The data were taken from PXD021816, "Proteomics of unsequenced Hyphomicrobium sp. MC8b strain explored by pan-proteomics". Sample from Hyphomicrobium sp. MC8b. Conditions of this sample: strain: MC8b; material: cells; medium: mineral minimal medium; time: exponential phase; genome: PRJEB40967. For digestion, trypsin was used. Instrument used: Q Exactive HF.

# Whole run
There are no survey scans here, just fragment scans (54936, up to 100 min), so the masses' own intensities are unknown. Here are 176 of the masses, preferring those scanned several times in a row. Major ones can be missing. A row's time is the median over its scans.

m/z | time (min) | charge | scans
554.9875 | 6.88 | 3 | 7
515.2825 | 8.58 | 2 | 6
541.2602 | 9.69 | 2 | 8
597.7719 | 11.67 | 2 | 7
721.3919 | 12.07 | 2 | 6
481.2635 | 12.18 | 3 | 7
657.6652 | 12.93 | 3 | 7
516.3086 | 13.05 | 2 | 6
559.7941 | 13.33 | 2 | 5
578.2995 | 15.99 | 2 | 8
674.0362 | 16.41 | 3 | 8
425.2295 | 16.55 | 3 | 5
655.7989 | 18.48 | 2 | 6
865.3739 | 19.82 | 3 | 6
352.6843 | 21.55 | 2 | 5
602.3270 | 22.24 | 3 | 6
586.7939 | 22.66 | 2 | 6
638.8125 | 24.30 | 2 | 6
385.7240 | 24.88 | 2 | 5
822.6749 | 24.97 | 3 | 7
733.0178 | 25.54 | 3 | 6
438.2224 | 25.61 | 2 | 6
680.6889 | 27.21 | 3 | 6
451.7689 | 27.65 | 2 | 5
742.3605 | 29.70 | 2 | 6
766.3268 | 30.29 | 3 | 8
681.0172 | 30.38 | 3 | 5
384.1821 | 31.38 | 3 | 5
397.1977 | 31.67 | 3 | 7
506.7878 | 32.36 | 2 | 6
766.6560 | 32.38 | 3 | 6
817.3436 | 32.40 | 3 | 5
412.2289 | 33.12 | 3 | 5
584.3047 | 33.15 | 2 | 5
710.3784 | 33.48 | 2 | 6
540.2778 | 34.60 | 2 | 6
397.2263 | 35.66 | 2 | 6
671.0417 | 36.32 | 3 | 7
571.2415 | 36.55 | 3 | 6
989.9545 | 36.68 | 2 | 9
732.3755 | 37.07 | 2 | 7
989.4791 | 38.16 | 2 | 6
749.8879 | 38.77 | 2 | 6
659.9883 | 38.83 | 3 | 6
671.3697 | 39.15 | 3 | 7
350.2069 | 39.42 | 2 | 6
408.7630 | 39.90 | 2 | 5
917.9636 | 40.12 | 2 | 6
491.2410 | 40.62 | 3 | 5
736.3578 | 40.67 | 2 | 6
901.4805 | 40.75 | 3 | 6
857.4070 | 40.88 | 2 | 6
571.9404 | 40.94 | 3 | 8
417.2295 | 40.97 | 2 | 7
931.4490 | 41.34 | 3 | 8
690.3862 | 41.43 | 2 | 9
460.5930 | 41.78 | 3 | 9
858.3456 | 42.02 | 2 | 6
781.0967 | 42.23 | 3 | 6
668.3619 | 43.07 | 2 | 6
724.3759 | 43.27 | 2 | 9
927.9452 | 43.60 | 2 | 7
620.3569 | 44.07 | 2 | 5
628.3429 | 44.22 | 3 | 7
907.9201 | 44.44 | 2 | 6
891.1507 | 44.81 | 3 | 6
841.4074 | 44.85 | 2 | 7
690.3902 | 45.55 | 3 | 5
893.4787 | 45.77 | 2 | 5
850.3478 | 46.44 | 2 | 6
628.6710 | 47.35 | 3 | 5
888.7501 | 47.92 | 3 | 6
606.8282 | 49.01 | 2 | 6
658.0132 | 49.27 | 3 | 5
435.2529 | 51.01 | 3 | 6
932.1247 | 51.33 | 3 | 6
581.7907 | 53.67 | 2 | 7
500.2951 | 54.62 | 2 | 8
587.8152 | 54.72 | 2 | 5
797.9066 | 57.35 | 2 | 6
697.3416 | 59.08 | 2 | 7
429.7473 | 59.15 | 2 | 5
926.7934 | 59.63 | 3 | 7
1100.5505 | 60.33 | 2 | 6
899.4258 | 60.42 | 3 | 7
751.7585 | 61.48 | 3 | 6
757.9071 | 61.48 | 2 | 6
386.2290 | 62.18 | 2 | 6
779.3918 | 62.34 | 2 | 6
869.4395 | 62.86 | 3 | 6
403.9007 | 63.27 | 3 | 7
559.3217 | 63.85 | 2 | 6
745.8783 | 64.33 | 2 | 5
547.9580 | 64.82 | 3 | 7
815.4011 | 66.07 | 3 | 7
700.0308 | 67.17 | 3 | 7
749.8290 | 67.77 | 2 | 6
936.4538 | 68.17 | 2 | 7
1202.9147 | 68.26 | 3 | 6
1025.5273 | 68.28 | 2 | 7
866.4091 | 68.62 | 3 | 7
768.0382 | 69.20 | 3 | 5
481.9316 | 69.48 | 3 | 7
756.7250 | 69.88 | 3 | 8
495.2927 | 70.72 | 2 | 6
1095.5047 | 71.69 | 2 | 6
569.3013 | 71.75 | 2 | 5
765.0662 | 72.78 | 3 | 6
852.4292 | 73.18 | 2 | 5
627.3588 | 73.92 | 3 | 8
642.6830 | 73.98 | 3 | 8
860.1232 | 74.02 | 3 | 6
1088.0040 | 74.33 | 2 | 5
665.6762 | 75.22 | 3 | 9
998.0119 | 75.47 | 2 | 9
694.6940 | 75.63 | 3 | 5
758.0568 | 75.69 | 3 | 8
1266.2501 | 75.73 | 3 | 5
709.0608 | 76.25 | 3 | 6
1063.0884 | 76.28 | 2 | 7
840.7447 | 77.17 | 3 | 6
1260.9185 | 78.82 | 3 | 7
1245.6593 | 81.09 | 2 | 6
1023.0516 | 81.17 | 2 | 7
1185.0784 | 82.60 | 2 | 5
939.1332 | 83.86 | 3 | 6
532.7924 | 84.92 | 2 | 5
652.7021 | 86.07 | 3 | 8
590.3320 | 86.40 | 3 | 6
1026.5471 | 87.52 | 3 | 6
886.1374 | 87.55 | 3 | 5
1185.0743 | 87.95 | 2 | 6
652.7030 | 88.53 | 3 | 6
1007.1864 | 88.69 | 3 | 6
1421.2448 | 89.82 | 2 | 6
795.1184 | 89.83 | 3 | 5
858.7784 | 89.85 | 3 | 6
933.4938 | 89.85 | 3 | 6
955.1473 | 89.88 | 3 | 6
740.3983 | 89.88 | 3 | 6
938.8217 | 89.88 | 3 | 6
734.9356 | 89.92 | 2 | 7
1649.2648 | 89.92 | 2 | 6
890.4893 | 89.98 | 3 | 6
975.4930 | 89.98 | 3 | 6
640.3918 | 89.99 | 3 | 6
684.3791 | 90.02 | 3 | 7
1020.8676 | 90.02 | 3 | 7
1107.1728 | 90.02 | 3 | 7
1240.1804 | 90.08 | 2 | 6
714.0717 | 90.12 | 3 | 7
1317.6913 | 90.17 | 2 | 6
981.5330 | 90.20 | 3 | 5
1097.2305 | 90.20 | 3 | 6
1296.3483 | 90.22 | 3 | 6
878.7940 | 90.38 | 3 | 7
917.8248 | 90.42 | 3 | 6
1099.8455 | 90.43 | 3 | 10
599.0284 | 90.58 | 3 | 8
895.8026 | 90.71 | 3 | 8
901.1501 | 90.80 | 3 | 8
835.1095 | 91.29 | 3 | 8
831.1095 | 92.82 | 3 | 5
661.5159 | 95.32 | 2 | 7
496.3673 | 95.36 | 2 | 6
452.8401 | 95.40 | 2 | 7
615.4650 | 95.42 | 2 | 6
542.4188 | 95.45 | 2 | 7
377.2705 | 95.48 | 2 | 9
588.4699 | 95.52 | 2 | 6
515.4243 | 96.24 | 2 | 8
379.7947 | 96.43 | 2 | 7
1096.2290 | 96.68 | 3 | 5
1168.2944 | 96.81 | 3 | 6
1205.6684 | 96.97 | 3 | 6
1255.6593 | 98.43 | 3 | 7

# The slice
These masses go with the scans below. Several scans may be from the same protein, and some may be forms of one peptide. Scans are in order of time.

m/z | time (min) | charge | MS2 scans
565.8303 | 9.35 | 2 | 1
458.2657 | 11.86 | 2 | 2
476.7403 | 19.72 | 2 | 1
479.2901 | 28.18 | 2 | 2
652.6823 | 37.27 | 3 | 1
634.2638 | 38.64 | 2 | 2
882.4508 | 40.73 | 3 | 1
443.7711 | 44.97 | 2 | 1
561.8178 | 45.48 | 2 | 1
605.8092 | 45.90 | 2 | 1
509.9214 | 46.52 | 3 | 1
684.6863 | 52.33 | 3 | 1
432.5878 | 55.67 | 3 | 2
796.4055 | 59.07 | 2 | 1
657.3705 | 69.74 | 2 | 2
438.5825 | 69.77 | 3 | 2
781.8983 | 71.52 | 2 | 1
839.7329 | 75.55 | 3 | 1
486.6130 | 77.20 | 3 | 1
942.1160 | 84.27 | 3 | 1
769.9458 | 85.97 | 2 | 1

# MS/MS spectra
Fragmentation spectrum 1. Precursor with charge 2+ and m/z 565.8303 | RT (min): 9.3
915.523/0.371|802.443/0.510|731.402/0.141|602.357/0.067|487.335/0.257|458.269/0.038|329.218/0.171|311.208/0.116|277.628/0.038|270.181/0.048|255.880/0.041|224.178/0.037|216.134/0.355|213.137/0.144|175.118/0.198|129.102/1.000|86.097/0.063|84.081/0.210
Sequences that fit:
  SKIAEDKIAR (99%)
From: ATP synthase subunit b (atpF, A0A1I7NQB5, Hyphomicrobium facile)
Peak labels:
ion	m/z
y1	175.118
y4	487.335
y5	602.357
y6	731.402
y7	802.443
y8	915.523
y8++	458.269
b2	216.134
b3	329.218
b3-H2O	311.208
K-NH3 immonium	84.081
L/I immonium	86.097

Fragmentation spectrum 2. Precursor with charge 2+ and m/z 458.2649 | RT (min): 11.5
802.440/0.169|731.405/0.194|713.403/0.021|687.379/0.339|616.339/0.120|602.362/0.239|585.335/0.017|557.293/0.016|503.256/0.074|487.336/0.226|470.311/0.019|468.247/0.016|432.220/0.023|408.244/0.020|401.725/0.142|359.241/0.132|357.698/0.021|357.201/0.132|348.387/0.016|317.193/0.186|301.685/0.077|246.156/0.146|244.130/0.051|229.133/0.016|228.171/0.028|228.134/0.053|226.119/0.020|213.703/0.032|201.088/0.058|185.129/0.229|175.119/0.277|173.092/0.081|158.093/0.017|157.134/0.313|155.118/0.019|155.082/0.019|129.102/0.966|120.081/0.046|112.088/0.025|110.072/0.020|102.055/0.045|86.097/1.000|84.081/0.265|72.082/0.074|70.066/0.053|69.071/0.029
Relative to scan 1, this peptide measures about 215.13 Da lighter. The peaks in common include that scan's y1, y4, y5, y6 and y7.
Sequences that fit:
  IAEDKIAR (99%)
From: ATP synthase subunit b (atpF, A0A1I7NQB5, Hyphomicrobium facile)
Peak labels:
ion	m/z
y1	175.119
y2	246.156
y3	359.241
y4	487.336
y5	602.362
y5++	301.685
y6	731.405
y7	802.440
y7++	401.725
b2	185.129
b5	557.293
y1-NH3	158.093
y4-NH3	470.311
y5-NH3	585.335
y6-H2O++	357.201
a2	157.134
int. AE-CO	173.092
int. AE	201.088
int. DK	244.130
K-NH3 immonium	84.081
L/I immonium	86.097
E immonium	102.055
R-NH3 immonium	112.088

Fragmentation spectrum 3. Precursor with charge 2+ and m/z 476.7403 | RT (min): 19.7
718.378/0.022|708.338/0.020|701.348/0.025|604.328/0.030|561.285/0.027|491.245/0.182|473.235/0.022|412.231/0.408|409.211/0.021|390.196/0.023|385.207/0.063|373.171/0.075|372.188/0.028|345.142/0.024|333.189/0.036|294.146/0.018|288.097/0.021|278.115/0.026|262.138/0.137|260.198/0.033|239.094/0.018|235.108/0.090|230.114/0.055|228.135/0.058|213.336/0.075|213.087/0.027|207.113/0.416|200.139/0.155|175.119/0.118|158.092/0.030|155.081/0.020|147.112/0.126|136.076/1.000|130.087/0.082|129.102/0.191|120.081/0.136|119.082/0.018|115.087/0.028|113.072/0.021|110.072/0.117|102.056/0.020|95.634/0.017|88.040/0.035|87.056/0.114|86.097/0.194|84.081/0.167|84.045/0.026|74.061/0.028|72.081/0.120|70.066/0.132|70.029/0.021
Sequences that fit:
  AYNITQDK (99%)
From: Cytochrome c, mono-and diheme variants (SAMN04488557_1032, A0A1I7N1W1, Hyphomicrobium facile)
Peak labels:
ion	m/z
y1	147.112
y2	262.138
y3	390.196
y4	491.245
y5	604.328
y6	718.378
b2	235.108
y1-H2O	129.102
y1-NH3	130.087
y3-H2O	372.188
y3-NH3	373.171
y4-H2O	473.235
y6-NH3	701.348
a2	207.113
int. NI-CO	200.139
int. NI	228.135
int. TQ	230.114
int. YN	278.115
int. TQD	345.142
T immonium	74.061
Q-NH3 immonium	84.045
K-NH3 immonium	84.081
L/I immonium	86.097
N immonium	87.056
D immonium	88.040
Y immonium	136.076

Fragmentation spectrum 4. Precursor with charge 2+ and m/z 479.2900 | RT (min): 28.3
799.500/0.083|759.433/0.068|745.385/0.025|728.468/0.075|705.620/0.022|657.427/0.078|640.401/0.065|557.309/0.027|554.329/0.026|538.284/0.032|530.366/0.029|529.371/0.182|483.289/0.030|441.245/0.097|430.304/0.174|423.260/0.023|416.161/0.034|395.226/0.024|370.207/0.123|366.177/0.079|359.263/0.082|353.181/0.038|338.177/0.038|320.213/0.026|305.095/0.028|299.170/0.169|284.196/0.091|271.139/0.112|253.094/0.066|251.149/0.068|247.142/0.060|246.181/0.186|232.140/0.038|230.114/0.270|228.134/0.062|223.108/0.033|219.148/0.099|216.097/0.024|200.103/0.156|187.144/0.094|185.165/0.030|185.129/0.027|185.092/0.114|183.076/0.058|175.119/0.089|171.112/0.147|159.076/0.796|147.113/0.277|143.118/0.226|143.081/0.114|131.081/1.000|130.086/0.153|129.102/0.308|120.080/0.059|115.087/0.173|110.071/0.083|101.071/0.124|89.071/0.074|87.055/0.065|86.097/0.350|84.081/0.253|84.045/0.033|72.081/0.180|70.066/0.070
Sequences that fit:
  KGDQVAVLK (80%)
From: serine-type D-Ala-D-Ala carboxypeptidase (SAMN04488557_3971, A0A1I7NWI3, Hyphomicrobium facile), if the peptide is right
Peak labels:
ion	m/z
y1	147.113
y3	359.263
y4	430.304
y5	529.371
y6	657.427
y1-H2O	129.102
y1-NH3	130.086
y6-NH3	640.401
V immonium	72.081
Q-NH3 immonium	84.045
K-NH3 immonium	84.081
L/I immonium	86.097
Q immonium	101.071

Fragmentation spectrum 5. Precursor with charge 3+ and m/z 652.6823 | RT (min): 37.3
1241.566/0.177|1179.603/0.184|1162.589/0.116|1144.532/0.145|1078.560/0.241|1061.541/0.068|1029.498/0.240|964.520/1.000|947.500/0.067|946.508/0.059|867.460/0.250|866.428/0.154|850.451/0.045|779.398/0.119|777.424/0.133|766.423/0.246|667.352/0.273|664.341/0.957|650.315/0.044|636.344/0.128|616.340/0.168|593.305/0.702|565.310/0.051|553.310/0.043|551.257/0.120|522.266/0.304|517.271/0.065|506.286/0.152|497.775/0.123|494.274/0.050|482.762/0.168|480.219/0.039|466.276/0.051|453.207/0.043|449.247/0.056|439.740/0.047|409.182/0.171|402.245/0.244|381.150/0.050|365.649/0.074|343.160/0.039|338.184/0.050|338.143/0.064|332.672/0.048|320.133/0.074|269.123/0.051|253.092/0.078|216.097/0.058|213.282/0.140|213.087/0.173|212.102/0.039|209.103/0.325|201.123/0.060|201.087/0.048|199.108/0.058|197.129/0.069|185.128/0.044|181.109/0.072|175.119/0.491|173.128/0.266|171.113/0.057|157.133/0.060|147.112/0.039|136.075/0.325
Sequences that fit:
  HAEALAAITNPTVNSYKR (99%)
From: Glutamine synthetase (HYPDE_25078, N0B9E8, Hyphomicrobium denitrificans)
Peak labels:
ion	m/z
y1	175.119
y3	466.276
y4	553.310
y5	667.352
y6	766.423
y7	867.460
y8	964.520
y8++	482.762
y9	1078.560
y10	1179.603
b2	209.103
b3	338.143
b4	409.182
b5	522.266
b6	593.305
b7	664.341
b7++	332.672
b8	777.424
b9++	439.740
y3-NH3	449.247
y7-NH3	850.451
y8-H2O	946.508
y8-NH3	947.500
y9-NH3	1061.541
y10-NH3	1162.589
b3-H2O	320.133
b13-H2O++	636.344
a2	181.109
a5	494.274
a6	565.310
int. AL-CO	157.133
int. PT-CO	171.113
int. AL	185.128
int. PT	199.108
int. AE	201.087
int. NP	212.102
int. TN	216.097
Y immonium	136.075
Looks chimeric with: SLHDQHPDYSYVDLNR/3 at m/z 653.64, with b2 201.123, b3 338.184, y3 402.245, b4 453.207, y4 517.271, y5 616.340, y6 779.398, y8 1029.498, y9 1144.532

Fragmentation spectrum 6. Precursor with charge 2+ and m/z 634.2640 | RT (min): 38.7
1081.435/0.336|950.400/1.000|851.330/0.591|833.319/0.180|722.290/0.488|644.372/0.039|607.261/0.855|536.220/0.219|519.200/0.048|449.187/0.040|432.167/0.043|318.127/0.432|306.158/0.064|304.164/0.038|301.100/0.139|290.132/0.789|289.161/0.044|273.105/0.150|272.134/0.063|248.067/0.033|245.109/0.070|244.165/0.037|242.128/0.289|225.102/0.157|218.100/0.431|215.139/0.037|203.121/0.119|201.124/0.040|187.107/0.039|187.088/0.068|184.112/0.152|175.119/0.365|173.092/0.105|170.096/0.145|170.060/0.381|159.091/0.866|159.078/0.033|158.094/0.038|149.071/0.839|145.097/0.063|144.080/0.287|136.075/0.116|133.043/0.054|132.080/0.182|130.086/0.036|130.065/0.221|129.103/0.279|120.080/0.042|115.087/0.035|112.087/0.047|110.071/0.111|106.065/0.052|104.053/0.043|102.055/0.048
Sequences that fit:
  WMVEDASC[+57.0215]NR (99%)
From: D-alanine--D-alanine ligase (ddl, A0A1I7MU27, Hyphomicrobium facile)
Peak labels:
ion	m/z
y1	175.119
y2	289.161
y3	449.187
y4	536.220
y5	607.261
y6	722.290
y7	851.330
y8	950.400
y9	1081.435
b2	318.127
y1-NH3	158.094
y2-NH3	272.134
y3-NH3	432.167
y4-NH3	519.200
y7-H2O	833.319
a2	290.132
int. AS	159.078
E immonium	102.055
M immonium	104.053
R-NH3 immonium	112.087
C(cam) immonium	133.043
W immonium	159.091

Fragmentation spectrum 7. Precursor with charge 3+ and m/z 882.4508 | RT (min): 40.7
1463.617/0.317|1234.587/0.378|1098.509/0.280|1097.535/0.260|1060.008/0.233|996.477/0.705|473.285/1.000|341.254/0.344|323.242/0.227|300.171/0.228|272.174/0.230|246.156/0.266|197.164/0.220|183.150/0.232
Sequences that fit:
  KVIWIDEGLKNDHTDGHVDNIAR (90%)
Peak labels:
ion	m/z
y2	246.156
y4	473.285
y9	996.477
y10	1097.535
y11	1234.587
y19++	1060.008
b3	341.254
b3-H2O	323.242
int. IW-CO	272.174
int. IW	300.171

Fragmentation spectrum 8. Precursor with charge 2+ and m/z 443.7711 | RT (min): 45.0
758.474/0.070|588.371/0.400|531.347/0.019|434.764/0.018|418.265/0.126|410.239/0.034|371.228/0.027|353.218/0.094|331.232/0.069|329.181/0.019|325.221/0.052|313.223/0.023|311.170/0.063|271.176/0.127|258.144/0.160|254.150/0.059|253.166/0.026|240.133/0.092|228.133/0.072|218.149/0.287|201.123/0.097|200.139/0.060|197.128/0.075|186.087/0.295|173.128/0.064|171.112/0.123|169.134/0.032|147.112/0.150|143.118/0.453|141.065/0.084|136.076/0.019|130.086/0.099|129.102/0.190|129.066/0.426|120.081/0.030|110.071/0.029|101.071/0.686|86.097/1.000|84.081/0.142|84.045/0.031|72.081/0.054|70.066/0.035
Sequences that fit:
  GAGLGLSIAK (99%)
From: histidine kinase (SAMN04488557_0402, A0A1I7MV43, Hyphomicrobium facile)
Peak labels:
ion	m/z
y1	147.112
y2	218.149
y3	331.232
y4	418.265
y5	531.347
y6	588.371
y8	758.474
b2	129.066
b3	186.087
y1-H2O	129.102
y1-NH3	130.086
y2-H2O	200.139
y2-NH3	201.123
y3-H2O	313.223
y8-NH3++	371.228
a2	101.071
p-H2O++	434.764
int. GL-CO	143.118
int. GL	171.112
int. GLG	228.133
int. GLS-H2O	240.133
int. GLS	258.144
K-NH3 immonium	84.081
L/I immonium	86.097

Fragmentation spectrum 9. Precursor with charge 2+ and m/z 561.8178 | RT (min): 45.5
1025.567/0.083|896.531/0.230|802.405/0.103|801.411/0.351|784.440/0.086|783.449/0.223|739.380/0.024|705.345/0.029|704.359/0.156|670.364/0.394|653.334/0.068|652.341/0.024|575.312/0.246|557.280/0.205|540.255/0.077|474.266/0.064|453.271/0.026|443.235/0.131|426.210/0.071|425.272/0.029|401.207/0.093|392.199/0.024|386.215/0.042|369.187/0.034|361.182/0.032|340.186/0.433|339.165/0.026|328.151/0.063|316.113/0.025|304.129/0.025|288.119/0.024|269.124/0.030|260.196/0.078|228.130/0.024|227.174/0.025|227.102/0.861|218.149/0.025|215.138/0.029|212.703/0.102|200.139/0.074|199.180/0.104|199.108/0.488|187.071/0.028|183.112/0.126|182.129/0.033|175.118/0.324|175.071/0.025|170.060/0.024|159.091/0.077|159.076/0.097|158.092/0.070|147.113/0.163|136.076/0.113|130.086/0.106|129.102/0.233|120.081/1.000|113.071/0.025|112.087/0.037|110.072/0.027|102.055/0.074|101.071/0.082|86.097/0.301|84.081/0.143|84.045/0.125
Sequences that fit:
  PELIINGPGGR (99%)
From: Xaa-Pro dipeptidyl-peptidase-like domain-containing protein (SAMN04488557_0940, A0A1I7N0H1, Hyphomicrobium facile)
Peak labels:
ion	m/z
y1	175.118
y4	386.215
y5	443.235
y6	557.280
y7	670.364
y8	783.449
y9	896.531
y10	1025.567
b2	227.102
b3	340.186
b4	453.271
y1-NH3	158.092
y4-NH3	369.187
y5-NH3	426.210
y6-NH3	540.255
y7-NH3	653.334
a2	199.108
int. LI-CO	199.180
int. LI	227.174
int. NGP	269.124
E-H2O immonium	84.045
L/I immonium	86.097
E immonium	102.055
R-NH3 immonium	112.087

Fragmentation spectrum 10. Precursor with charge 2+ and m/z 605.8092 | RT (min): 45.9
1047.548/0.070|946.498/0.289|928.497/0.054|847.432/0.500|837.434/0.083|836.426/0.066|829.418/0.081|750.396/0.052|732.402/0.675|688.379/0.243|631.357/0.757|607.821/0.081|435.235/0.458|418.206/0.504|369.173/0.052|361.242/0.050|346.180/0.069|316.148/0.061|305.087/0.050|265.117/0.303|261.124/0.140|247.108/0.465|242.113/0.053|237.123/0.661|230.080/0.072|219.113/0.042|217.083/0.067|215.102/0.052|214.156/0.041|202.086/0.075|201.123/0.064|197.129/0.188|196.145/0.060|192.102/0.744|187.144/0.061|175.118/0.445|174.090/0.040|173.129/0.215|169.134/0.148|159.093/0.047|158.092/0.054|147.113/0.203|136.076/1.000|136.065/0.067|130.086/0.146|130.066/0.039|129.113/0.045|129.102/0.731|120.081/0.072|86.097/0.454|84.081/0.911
Sequences that fit:
  YTVDTPVPYR (99%)
From: Helicase HerA central domain-containing protein (SAMN04488557_2647, A0A1I7NM47, Hyphomicrobium facile)
Peak labels:
ion	m/z
y1	175.118
y3	435.235
y5	631.357
y6	732.402
y7	847.432
y8	946.498
y9	1047.548
b2	265.117
y1-NH3	158.092
y3-NH3	418.206
y7-H2O	829.418
y8-H2O	928.497
b2-H2O	247.108
b3-H2O	346.180
a2	237.123
int. PV-CO	169.134
int. TV-CO	173.129
int. PV	197.129
int. TV	201.123
int. VD	215.102
int. DT	217.083
int. PY	261.124
int. TVD	316.148
R immonium	129.113
Y immonium	136.076

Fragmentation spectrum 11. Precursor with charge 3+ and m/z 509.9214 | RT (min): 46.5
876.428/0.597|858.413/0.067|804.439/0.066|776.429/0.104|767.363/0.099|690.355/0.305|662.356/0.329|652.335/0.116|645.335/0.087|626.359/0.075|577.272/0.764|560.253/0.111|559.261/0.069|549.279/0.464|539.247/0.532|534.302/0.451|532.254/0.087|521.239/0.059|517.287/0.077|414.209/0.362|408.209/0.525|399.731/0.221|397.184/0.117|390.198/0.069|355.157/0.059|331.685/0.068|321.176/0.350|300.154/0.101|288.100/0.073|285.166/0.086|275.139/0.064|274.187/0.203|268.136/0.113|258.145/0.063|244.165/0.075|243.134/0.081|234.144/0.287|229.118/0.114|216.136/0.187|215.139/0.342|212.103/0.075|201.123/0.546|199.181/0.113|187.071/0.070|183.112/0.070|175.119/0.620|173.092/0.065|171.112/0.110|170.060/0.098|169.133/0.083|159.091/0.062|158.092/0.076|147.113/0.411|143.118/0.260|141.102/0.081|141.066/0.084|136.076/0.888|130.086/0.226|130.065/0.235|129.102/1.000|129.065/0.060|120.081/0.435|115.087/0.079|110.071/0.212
Sequences that fit:
  QREYLADIMSSSK (99%)
From: histidine kinase (SAMN04488557_0402, A0A1I7MV43, Hyphomicrobium facile)
Peak labels:
ion	m/z
y1	147.113
y2	234.144
y3	321.176
y4	408.209
y5	539.247
y6	652.335
y7	767.363
b2	285.166
b3	414.209
b4	577.272
b5	690.355
b7	876.428
y1-H2O	129.102
y1-NH3	130.086
y2-H2O	216.136
y4-H2O	390.198
y5-H2O	521.239
b2-NH3	268.136
b3-NH3	397.184
b4-H2O	559.261
b4-NH3	560.253
b7-H2O	858.413
a4	549.279
int. AD	187.071
int. DI-CO	201.123
int. DI	229.118
int. LAD	300.154
Y immonium	136.076

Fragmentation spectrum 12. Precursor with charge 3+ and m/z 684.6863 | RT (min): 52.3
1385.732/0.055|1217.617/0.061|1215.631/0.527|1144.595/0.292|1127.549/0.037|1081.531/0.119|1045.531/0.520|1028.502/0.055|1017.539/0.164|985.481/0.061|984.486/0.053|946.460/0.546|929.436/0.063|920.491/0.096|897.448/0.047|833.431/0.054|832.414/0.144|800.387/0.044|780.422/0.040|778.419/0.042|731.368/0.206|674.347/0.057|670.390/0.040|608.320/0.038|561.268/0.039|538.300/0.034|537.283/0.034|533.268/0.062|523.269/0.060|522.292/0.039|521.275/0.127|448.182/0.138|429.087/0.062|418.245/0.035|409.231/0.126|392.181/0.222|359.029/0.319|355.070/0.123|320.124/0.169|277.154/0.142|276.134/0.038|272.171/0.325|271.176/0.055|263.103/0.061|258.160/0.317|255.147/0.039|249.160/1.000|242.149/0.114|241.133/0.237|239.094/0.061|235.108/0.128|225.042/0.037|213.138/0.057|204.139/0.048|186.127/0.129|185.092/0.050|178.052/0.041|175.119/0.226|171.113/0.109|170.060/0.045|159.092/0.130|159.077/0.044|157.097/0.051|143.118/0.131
Sequences that fit:
  YIDFGAGIAVVNTGHQHPR (99%)
From: 4-aminobutyrate aminotransferase apoenzyme (SAMN04488557_1914, A0A1I7NF60, Hyphomicrobium facile)
Peak labels:
ion	m/z
y1	175.119
y2	272.171
y3	409.231
y4	537.283
y5	674.347
y6	731.368
y7	832.414
y8	946.460
y9	1045.531
y9++	523.269
y10	1144.595
y11	1215.631
y11++	608.320
y13	1385.732
b2	277.154
b3	392.181
y2-NH3	255.147
y8-NH3	929.436
y9-NH3	1028.502
a2	249.160
int. GI-CO	143.118
int. TG	159.077
int. GI	171.113
int. DF-CO	235.108
int. AGI	242.149
int. DF	263.103
int. FGA	276.134
int. DFG	320.124

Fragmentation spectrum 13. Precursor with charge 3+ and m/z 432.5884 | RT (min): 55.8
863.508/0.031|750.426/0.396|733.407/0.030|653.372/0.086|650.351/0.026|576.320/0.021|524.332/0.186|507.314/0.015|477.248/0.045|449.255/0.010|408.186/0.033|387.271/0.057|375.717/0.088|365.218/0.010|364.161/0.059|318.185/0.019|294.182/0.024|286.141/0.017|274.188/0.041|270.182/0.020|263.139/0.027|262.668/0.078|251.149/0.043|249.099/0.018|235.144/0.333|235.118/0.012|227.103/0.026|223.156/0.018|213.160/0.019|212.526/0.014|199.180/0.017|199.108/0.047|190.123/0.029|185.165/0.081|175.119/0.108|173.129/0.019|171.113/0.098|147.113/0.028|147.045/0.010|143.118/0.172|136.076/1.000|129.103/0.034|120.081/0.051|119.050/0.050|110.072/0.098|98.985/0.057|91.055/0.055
Sequences that fit:
  YVGLLPEHLVR (99%)
Peak labels:
ion	m/z
y1	175.119
y2	274.188
y3	387.271
y4	524.332
y4++	262.668
y5	653.372
y6	750.426
y6++	375.717
y7	863.508
b2	263.139
y5-H2O++	318.185
y6-NH3	733.407
a2	235.144
int. GL-CO	143.118
int. GL	171.113
int. LV-CO	185.165
int. PE-CO	199.108
int. LV	213.160
int. HL-CO	223.156
int. PE	227.103
int. HL	251.149
int. VGL	270.182
int. PEH	364.161
int. LPEH	477.248
H immonium	110.072
Y immonium	136.076

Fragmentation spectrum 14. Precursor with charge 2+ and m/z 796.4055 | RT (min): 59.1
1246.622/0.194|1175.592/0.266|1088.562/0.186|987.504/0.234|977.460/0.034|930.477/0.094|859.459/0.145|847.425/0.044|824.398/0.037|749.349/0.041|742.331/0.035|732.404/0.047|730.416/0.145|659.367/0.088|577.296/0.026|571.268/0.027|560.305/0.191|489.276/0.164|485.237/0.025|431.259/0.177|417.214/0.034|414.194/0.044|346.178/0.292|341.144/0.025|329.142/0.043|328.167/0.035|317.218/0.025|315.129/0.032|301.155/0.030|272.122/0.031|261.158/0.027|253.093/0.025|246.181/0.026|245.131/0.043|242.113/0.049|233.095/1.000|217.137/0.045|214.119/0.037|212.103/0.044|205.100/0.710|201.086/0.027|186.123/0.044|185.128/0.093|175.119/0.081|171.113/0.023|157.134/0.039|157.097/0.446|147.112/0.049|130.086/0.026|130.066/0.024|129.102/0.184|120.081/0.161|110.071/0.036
Sequences that fit:
  TMLASTGAEAVENAVK (99%)
From: 4-aminobutyrate aminotransferase apoenzyme (SAMN04488557_1914, A0A1I7NF60, Hyphomicrobium facile)
Peak labels:
ion	m/z
y1	147.112
y2	246.181
y3	317.218
y4	431.259
y5	560.305
y6	659.367
y7	730.416
y8	859.459
y9	930.477
y10	987.504
y11	1088.562
y12	1175.592
y13	1246.622
b2	233.095
b3	346.178
b4	417.214
y1-H2O	129.102
y1-NH3	130.086
b3-H2O	328.167
a2	205.100
int. LA-CO	157.134
int. AV	171.113
int. LA	185.128
int. AE	201.086
int. ML-CO	217.137
int. ML	245.131
int. AEA	272.122
int. ENA	315.129
int. GAEA	329.142
int. AVEN	414.194

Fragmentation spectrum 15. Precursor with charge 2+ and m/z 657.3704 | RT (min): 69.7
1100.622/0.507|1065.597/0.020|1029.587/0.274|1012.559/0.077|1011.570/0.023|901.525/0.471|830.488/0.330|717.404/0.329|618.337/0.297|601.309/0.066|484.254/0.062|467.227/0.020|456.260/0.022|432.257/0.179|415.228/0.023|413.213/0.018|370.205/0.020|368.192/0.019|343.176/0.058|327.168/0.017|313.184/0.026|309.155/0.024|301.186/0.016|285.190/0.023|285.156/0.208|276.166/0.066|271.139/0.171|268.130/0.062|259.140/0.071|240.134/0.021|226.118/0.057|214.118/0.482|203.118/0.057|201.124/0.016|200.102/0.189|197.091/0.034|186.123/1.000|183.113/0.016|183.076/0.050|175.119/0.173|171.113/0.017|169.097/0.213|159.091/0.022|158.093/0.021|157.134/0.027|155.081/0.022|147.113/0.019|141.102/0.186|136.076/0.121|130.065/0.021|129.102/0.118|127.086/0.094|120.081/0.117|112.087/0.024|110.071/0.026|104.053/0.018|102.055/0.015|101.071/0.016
Sequences that fit:
  NVAQAVIWGVTR (95%)
From: Cytochrome c, mono-and diheme variants (SAMN04488557_1032, A0A1I7N1W1, Hyphomicrobium facile)
Peak labels:
ion	m/z
y1	175.119
y2	276.166
y4	432.257
y5	618.337
y7	830.488
y8	901.525
y9	1029.587
y10	1100.622
b2	214.118
b3	285.156
b4	413.213
b5	484.254
y1-NH3	158.093
y2-NH3	259.140
y4-NH3	415.228
y5-NH3	601.309
y9-H2O	1011.570
y9-NH3	1012.559
b2-NH3	197.091
b3-NH3	268.130
b5-NH3	467.227
a2	186.123
int. VA	171.113
int. VT-H2O	183.113
int. AQ	200.102
int. VT	201.124
int. AQA	271.139
int. WGV	343.176
int. VIWG	456.260
Q immonium	101.071
R-NH3 immonium	112.087
W immonium	159.091

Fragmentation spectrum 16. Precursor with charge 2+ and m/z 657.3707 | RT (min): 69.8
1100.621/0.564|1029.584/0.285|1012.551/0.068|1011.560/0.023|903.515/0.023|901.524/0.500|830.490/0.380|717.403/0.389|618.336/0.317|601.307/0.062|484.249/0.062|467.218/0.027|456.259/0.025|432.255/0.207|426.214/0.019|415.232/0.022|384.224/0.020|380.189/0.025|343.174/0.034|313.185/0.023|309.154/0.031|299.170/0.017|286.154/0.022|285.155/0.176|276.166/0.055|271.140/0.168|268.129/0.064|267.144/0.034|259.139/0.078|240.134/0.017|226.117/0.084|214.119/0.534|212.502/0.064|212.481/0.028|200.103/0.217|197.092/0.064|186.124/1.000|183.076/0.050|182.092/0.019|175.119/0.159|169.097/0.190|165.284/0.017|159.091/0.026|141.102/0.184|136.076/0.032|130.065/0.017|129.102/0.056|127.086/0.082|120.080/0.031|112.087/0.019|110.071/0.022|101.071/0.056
The same precursor as scan 15 and at about the same time. The peaks in common include that scan's y1, y2, y4, y5, y7, y8, y9 and y10.
Sequences that fit:
  NVAQAVIWGVTR (90%)
  NVAQAIVWGVTR (10%)
From: Cytochrome c, mono-and diheme variants (SAMN04488557_1032, A0A1I7N1W1, Hyphomicrobium facile)
Peak labels (top candidate):
ion	m/z
y1	175.119
y2	276.166
y4	432.255
y5	618.336
y7	830.490
y8	901.524
y9	1029.584
y10	1100.621
b2	214.119
b3	285.155
b5	484.249
y2-NH3	259.139
y4-NH3	415.232
y5-NH3	601.307
y9-NH3	1012.551
b2-NH3	197.092
b3-H2O	267.144
b3-NH3	268.129
a2	186.124
a5	456.259
int. AQ	200.103
int. AQA	271.140
int. VAQ	299.170
int. WGV	343.174
Q immonium	101.071
R-NH3 immonium	112.087
W immonium	159.091

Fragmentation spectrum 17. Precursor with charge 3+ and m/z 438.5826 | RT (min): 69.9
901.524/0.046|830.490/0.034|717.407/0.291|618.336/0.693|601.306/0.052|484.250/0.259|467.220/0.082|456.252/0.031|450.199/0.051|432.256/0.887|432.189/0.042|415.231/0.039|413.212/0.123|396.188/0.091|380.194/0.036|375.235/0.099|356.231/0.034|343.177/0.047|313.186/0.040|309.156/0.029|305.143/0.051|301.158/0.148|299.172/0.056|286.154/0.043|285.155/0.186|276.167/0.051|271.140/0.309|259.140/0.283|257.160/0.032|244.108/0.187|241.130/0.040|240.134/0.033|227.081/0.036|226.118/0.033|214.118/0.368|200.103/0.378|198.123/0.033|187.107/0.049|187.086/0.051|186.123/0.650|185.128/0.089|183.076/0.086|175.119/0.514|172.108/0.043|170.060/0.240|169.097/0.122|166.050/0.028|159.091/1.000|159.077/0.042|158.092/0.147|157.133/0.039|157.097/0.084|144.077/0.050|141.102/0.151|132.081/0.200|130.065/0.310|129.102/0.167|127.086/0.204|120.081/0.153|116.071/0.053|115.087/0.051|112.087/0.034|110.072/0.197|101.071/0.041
Same neutral mass as scan 15, at another charge and at about the same time. Shared peaks include scan 15's b4, b5, y1, y2, y4, y5, y7 and y8.
Sequences that fit:
  NVAQAVIWGVTR (95%)
From: Cytochrome c, mono-and diheme variants (SAMN04488557_1032, A0A1I7N1W1, Hyphomicrobium facile)
Peak labels:
ion	m/z
y1	175.119
y2	276.167
y3	375.235
y4	432.256
y5	618.336
y7	830.490
y8	901.524
b2	214.118
b3	285.155
b4	413.212
b5	484.250
y1-NH3	158.092
y2-NH3	259.140
y4-NH3	415.231
y5-NH3	601.306
y5-NH3++	301.158
b4-NH3	396.188
b5-NH3	467.220
a2	186.123
a3	257.160
int. GV-CO	129.102
int. GV	157.097
int. AQ-CO	172.108
int. AQ	200.103
int. WG	244.108
int. AQA	271.140
int. VAQ	299.172
int. WGV	343.177
Q immonium	101.071
R-NH3 immonium	112.087
W immonium	159.091

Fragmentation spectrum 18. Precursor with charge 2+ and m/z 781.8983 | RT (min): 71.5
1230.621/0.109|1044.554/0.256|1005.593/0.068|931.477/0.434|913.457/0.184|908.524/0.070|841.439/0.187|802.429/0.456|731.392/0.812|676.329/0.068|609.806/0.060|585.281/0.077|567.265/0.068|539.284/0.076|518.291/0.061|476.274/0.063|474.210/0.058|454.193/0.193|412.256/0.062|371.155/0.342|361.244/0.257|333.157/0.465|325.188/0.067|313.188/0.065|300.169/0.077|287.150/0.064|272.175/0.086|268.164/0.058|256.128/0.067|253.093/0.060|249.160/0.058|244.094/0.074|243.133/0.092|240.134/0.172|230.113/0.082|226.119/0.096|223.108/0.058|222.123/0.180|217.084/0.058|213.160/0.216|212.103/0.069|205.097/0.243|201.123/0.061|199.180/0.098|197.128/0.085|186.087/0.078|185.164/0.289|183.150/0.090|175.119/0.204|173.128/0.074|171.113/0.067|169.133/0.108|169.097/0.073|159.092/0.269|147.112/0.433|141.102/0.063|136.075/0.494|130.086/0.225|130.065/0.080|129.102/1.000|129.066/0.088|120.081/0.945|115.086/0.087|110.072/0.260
Sequences that fit:
  FGQWLQ[+0.9840]PASADTLK (98%)
From: histidine kinase (SAMN04488557_0402, A0A1I7MV43, Hyphomicrobium facile)
Peak labels:
ion	m/z
y1	147.112
y3	361.244
y4	476.274
y8	802.429
y9	931.477
y10	1044.554
b2	205.097
b3	333.157
y1-H2O	129.102
y1-NH3	130.086
y9-H2O	913.457
int. ASA-H2O	212.103
int. ASA	230.113
int. PAS	256.128
F immonium	120.081
W immonium	159.092

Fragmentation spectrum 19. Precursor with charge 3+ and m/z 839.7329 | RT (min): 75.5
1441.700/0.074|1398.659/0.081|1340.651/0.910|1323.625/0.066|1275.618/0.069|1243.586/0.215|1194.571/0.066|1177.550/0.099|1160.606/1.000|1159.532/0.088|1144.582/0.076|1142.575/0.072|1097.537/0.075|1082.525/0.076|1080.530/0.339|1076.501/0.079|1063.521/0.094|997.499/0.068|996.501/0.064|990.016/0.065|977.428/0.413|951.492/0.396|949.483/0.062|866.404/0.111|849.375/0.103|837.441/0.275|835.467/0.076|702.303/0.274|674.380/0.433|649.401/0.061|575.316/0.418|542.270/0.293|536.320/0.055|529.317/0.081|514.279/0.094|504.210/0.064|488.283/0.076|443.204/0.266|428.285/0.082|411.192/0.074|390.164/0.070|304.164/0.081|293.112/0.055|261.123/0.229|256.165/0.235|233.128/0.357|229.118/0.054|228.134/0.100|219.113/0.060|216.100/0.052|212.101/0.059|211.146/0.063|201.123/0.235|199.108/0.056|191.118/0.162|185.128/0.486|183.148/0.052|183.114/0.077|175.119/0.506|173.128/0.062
Sequences that fit:
  AFSHVC[+57.0215]FQVTPYENYVSLAER (99%)
From: 4-aminobutyrate aminotransferase apoenzyme (SAMN04488557_1914, A0A1I7NF60, Hyphomicrobium facile)
Peak labels:
ion	m/z
y1	175.119
y2	304.164
y4	488.283
y5	575.316
y6	674.380
y7	837.441
y8	951.492
y9	1080.530
y10	1243.586
y11	1340.651
y12	1441.700
b2	219.113
b4	443.204
b5	542.270
b6	702.303
b7	849.375
b8	977.428
b9	1076.501
b10	1177.550
y9-NH3	1063.521
y11-NH3	1323.625
y18-H2O++	1097.537
b10-H2O	1159.532
a2	191.118
a5	514.279
int. VT-CO	173.128
int. VT-H2O	183.114
int. LA	185.128
int. TP	199.108
int. VT	201.123
int. QV	228.134
int. PY-CO	233.128
int. PY	261.123
int. YE	293.112
int. PYE	390.164
int. PYEN	504.210

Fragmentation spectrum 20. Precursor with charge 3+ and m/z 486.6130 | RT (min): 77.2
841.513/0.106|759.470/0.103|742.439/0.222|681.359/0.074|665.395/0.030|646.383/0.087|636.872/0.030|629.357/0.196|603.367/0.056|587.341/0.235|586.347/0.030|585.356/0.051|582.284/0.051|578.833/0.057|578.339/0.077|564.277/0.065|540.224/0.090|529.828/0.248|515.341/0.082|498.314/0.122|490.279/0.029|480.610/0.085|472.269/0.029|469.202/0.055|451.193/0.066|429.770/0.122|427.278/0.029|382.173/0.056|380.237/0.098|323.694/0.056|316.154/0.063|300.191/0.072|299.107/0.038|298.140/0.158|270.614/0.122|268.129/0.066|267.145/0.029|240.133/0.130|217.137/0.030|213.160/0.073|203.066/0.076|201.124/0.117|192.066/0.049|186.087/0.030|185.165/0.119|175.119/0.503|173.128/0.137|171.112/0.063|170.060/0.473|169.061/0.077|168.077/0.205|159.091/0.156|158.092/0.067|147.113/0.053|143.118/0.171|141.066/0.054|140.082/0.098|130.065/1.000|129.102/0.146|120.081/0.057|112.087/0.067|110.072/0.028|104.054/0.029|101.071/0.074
Sequences that fit:
  QGVDSLVLMALRR (99%)
From: serine-type D-Ala-D-Ala carboxypeptidase (SAMN04488557_3971, A0A1I7NWI3, Hyphomicrobium facile)
Peak labels:
ion	m/z
y1	175.119
y4	515.341
y5	646.383
y5++	323.694
y6	759.470
y6++	380.237
y7++	429.770
y9++	529.828
y10++	587.341
y11++	636.872
b2	186.087
y3-NH3	427.278
y4-NH3	498.314
y5-NH3	629.357
y6-NH3	742.439
y7-NH3	841.513
y10-H2O++	578.339
y10-NH3++	578.833
b2-H2O	168.077
b2-NH3	169.061
b3-H2O	267.145
b3-NH3	268.129
b4-H2O	382.173
b5-H2O	469.202
b6-H2O	582.284
b7-H2O	681.359
a1	101.071
a2	158.092
p-H2O+++	480.610
int. SL-CO	173.128
int. LV-CO	185.165
int. SL	201.124
int. DS	203.066
int. LV	213.160
int. SLV	300.191
int. MALR	472.269
M immonium	104.054
R-NH3 immonium	112.087

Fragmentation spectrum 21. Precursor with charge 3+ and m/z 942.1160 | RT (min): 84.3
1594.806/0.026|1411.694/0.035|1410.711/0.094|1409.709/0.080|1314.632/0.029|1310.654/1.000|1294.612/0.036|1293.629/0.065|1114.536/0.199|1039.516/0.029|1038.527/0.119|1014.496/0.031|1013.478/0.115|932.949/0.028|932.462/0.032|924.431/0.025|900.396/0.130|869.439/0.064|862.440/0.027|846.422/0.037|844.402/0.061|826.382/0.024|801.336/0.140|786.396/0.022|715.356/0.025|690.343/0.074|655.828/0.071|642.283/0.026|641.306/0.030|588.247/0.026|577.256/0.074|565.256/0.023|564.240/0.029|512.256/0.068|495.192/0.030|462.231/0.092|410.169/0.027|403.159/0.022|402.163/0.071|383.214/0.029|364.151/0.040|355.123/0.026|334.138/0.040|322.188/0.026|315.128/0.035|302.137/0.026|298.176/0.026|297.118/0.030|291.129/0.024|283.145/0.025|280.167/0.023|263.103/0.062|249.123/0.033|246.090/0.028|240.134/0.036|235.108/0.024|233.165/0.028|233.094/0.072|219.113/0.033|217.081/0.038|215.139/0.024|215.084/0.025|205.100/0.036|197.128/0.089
Sequences that fit:
  MTFDFALWSEGQVPVTLVC[+57.0215]EEAHR isolated at M+2 (99%)
From: Helicase HerA central domain-containing protein (SAMN04488557_2647, A0A1I7NM47, Hyphomicrobium facile)
Peak labels:
ion	m/z
y3	383.214
y4	512.256
y5	641.306
y6	801.336
y7	900.396
y8	1013.478
y9	1114.536
y11	1310.654
y11++	655.828
y12	1409.709
y14	1594.806
y15++	862.440
b2	233.094
b4	495.192
b7	826.382
y11-NH3	1293.629
b2-H2O	215.084
a2	205.100
int. VP	197.128
int. TL	215.139
int. SE	217.081
int. FA	219.113
int. FD-CO	235.108
int. TF	249.123
int. FD	263.103
int. PVT-H2O	280.167
int. EGQ-H2O	297.118
int. PVT	298.176
int. EGQ	315.128
int. DFA	334.138
int. TFD	364.151
int. SEGQ	402.163
int. WSE	403.159
int. FDF	410.169
y12 isotope	1410.711

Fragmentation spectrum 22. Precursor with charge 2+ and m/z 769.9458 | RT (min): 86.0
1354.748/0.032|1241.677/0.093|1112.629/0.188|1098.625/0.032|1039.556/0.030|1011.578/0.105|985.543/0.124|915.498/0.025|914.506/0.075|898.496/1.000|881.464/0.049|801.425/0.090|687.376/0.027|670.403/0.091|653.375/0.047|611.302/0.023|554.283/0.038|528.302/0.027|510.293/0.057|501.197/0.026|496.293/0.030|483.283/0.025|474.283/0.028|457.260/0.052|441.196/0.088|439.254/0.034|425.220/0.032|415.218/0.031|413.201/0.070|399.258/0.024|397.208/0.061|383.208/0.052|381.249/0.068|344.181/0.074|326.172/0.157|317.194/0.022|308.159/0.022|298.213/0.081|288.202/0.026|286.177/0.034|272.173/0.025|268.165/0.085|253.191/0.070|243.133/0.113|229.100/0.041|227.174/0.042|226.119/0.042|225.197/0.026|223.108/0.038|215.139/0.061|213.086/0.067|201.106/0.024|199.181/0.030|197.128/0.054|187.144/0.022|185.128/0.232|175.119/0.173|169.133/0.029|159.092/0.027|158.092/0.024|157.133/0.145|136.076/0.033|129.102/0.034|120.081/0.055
Sequences that fit: no confident match

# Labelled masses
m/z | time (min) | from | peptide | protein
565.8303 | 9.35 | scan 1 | SKIAEDKIAR | atpF
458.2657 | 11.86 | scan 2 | IAEDKIAR | atpF
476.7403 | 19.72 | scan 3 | AYNITQDK | Cytochrome c, mono-and diheme variants (A0A1I7N1W1)
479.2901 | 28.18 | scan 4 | KGDQVAVLK (uncertain) | serine-type D-Ala-D-Ala carboxypeptidase (A0A1I7NWI3), if the peptide is right
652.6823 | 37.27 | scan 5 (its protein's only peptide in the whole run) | HAEALAAITNPTVNSYKR | Glutamine synthetase (N0B9E8) (rests on one peptide)
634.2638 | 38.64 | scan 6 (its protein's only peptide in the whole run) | WMVEDASC[+57.0215]NR | ddl (rests on one peptide)
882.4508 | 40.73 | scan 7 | KVIWIDEGLKNDHTDGHVDNIAR | -
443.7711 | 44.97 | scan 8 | GAGLGLSIAK | histidine kinase (A0A1I7MV43)
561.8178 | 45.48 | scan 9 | PELIINGPGGR | Xaa-Pro dipeptidyl-peptidase-like domain-containing protein (A0A1I7N0H1)
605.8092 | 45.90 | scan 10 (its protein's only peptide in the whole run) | YTVDTPVPYR | Helicase HerA central domain-containing protein (A0A1I7NM47) (rests on one peptide)
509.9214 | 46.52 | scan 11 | QREYLADIMSSSK | histidine kinase (A0A1I7MV43)
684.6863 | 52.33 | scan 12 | YIDFGAGIAVVNTGHQHPR | 4-aminobutyrate aminotransferase apoenzyme (A0A1I7NF60)
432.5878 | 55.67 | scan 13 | YVGLLPEHLVR | -
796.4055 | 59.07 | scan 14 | TMLASTGAEAVENAVK | 4-aminobutyrate aminotransferase apoenzyme (A0A1I7NF60)
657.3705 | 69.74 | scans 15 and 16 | NVAQAVIWGVTR | Cytochrome c, mono-and diheme variants (A0A1I7N1W1)
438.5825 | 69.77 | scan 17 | NVAQAVIWGVTR | Cytochrome c, mono-and diheme variants (A0A1I7N1W1)
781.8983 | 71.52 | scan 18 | FGQWLQ[+0.9840]PASADTLK | histidine kinase (A0A1I7MV43)
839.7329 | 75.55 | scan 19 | AFSHVC[+57.0215]FQVTPYENYVSLAER | 4-aminobutyrate aminotransferase apoenzyme (A0A1I7NF60)
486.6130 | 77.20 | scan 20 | QGVDSLVLMALRR | serine-type D-Ala-D-Ala carboxypeptidase (A0A1I7NWI3)
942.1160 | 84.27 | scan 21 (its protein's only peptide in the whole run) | MTFDFALWSEGQVPVTLVC[+57.0215]EEAHR isolated at M+2 | Helicase HerA central domain-containing protein (A0A1I7NM47) (rests on one peptide)
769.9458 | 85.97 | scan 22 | unassigned | -

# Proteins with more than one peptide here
- Scans 1 and 2: 2 peptides of ATP synthase subunit b (atpF, A0A1I7NQB5, Hyphomicrobium facile). These scans cover residues 104-113 of its 163 residues.
- Scans 3, 15, 16 and 17: 2 peptides of Cytochrome c, mono-and diheme variants (SAMN04488557_1032, A0A1I7N1W1, Hyphomicrobium facile). These scans cover residues 246-253 and 380-391 of its 444 residues.
- Scans 8, 11 and 18: 3 peptides of histidine kinase (SAMN04488557_0402, A0A1I7MV43, Hyphomicrobium facile). These scans cover residues 139-152, 632-644 and 779-788 of its 837 residues.
- Scans 10 and 21: 2 peptides of Helicase HerA central domain-containing protein (SAMN04488557_2647, A0A1I7NM47, Hyphomicrobium facile). These scans cover residues 281-290 and 383-406 of its 665 residues.
- Scans 12, 14 and 19: 3 peptides of 4-aminobutyrate aminotransferase apoenzyme (SAMN04488557_1914, A0A1I7NF60, Hyphomicrobium facile). These scans cover residues 43-61, 72-92 and 105-120 of its 431 residues.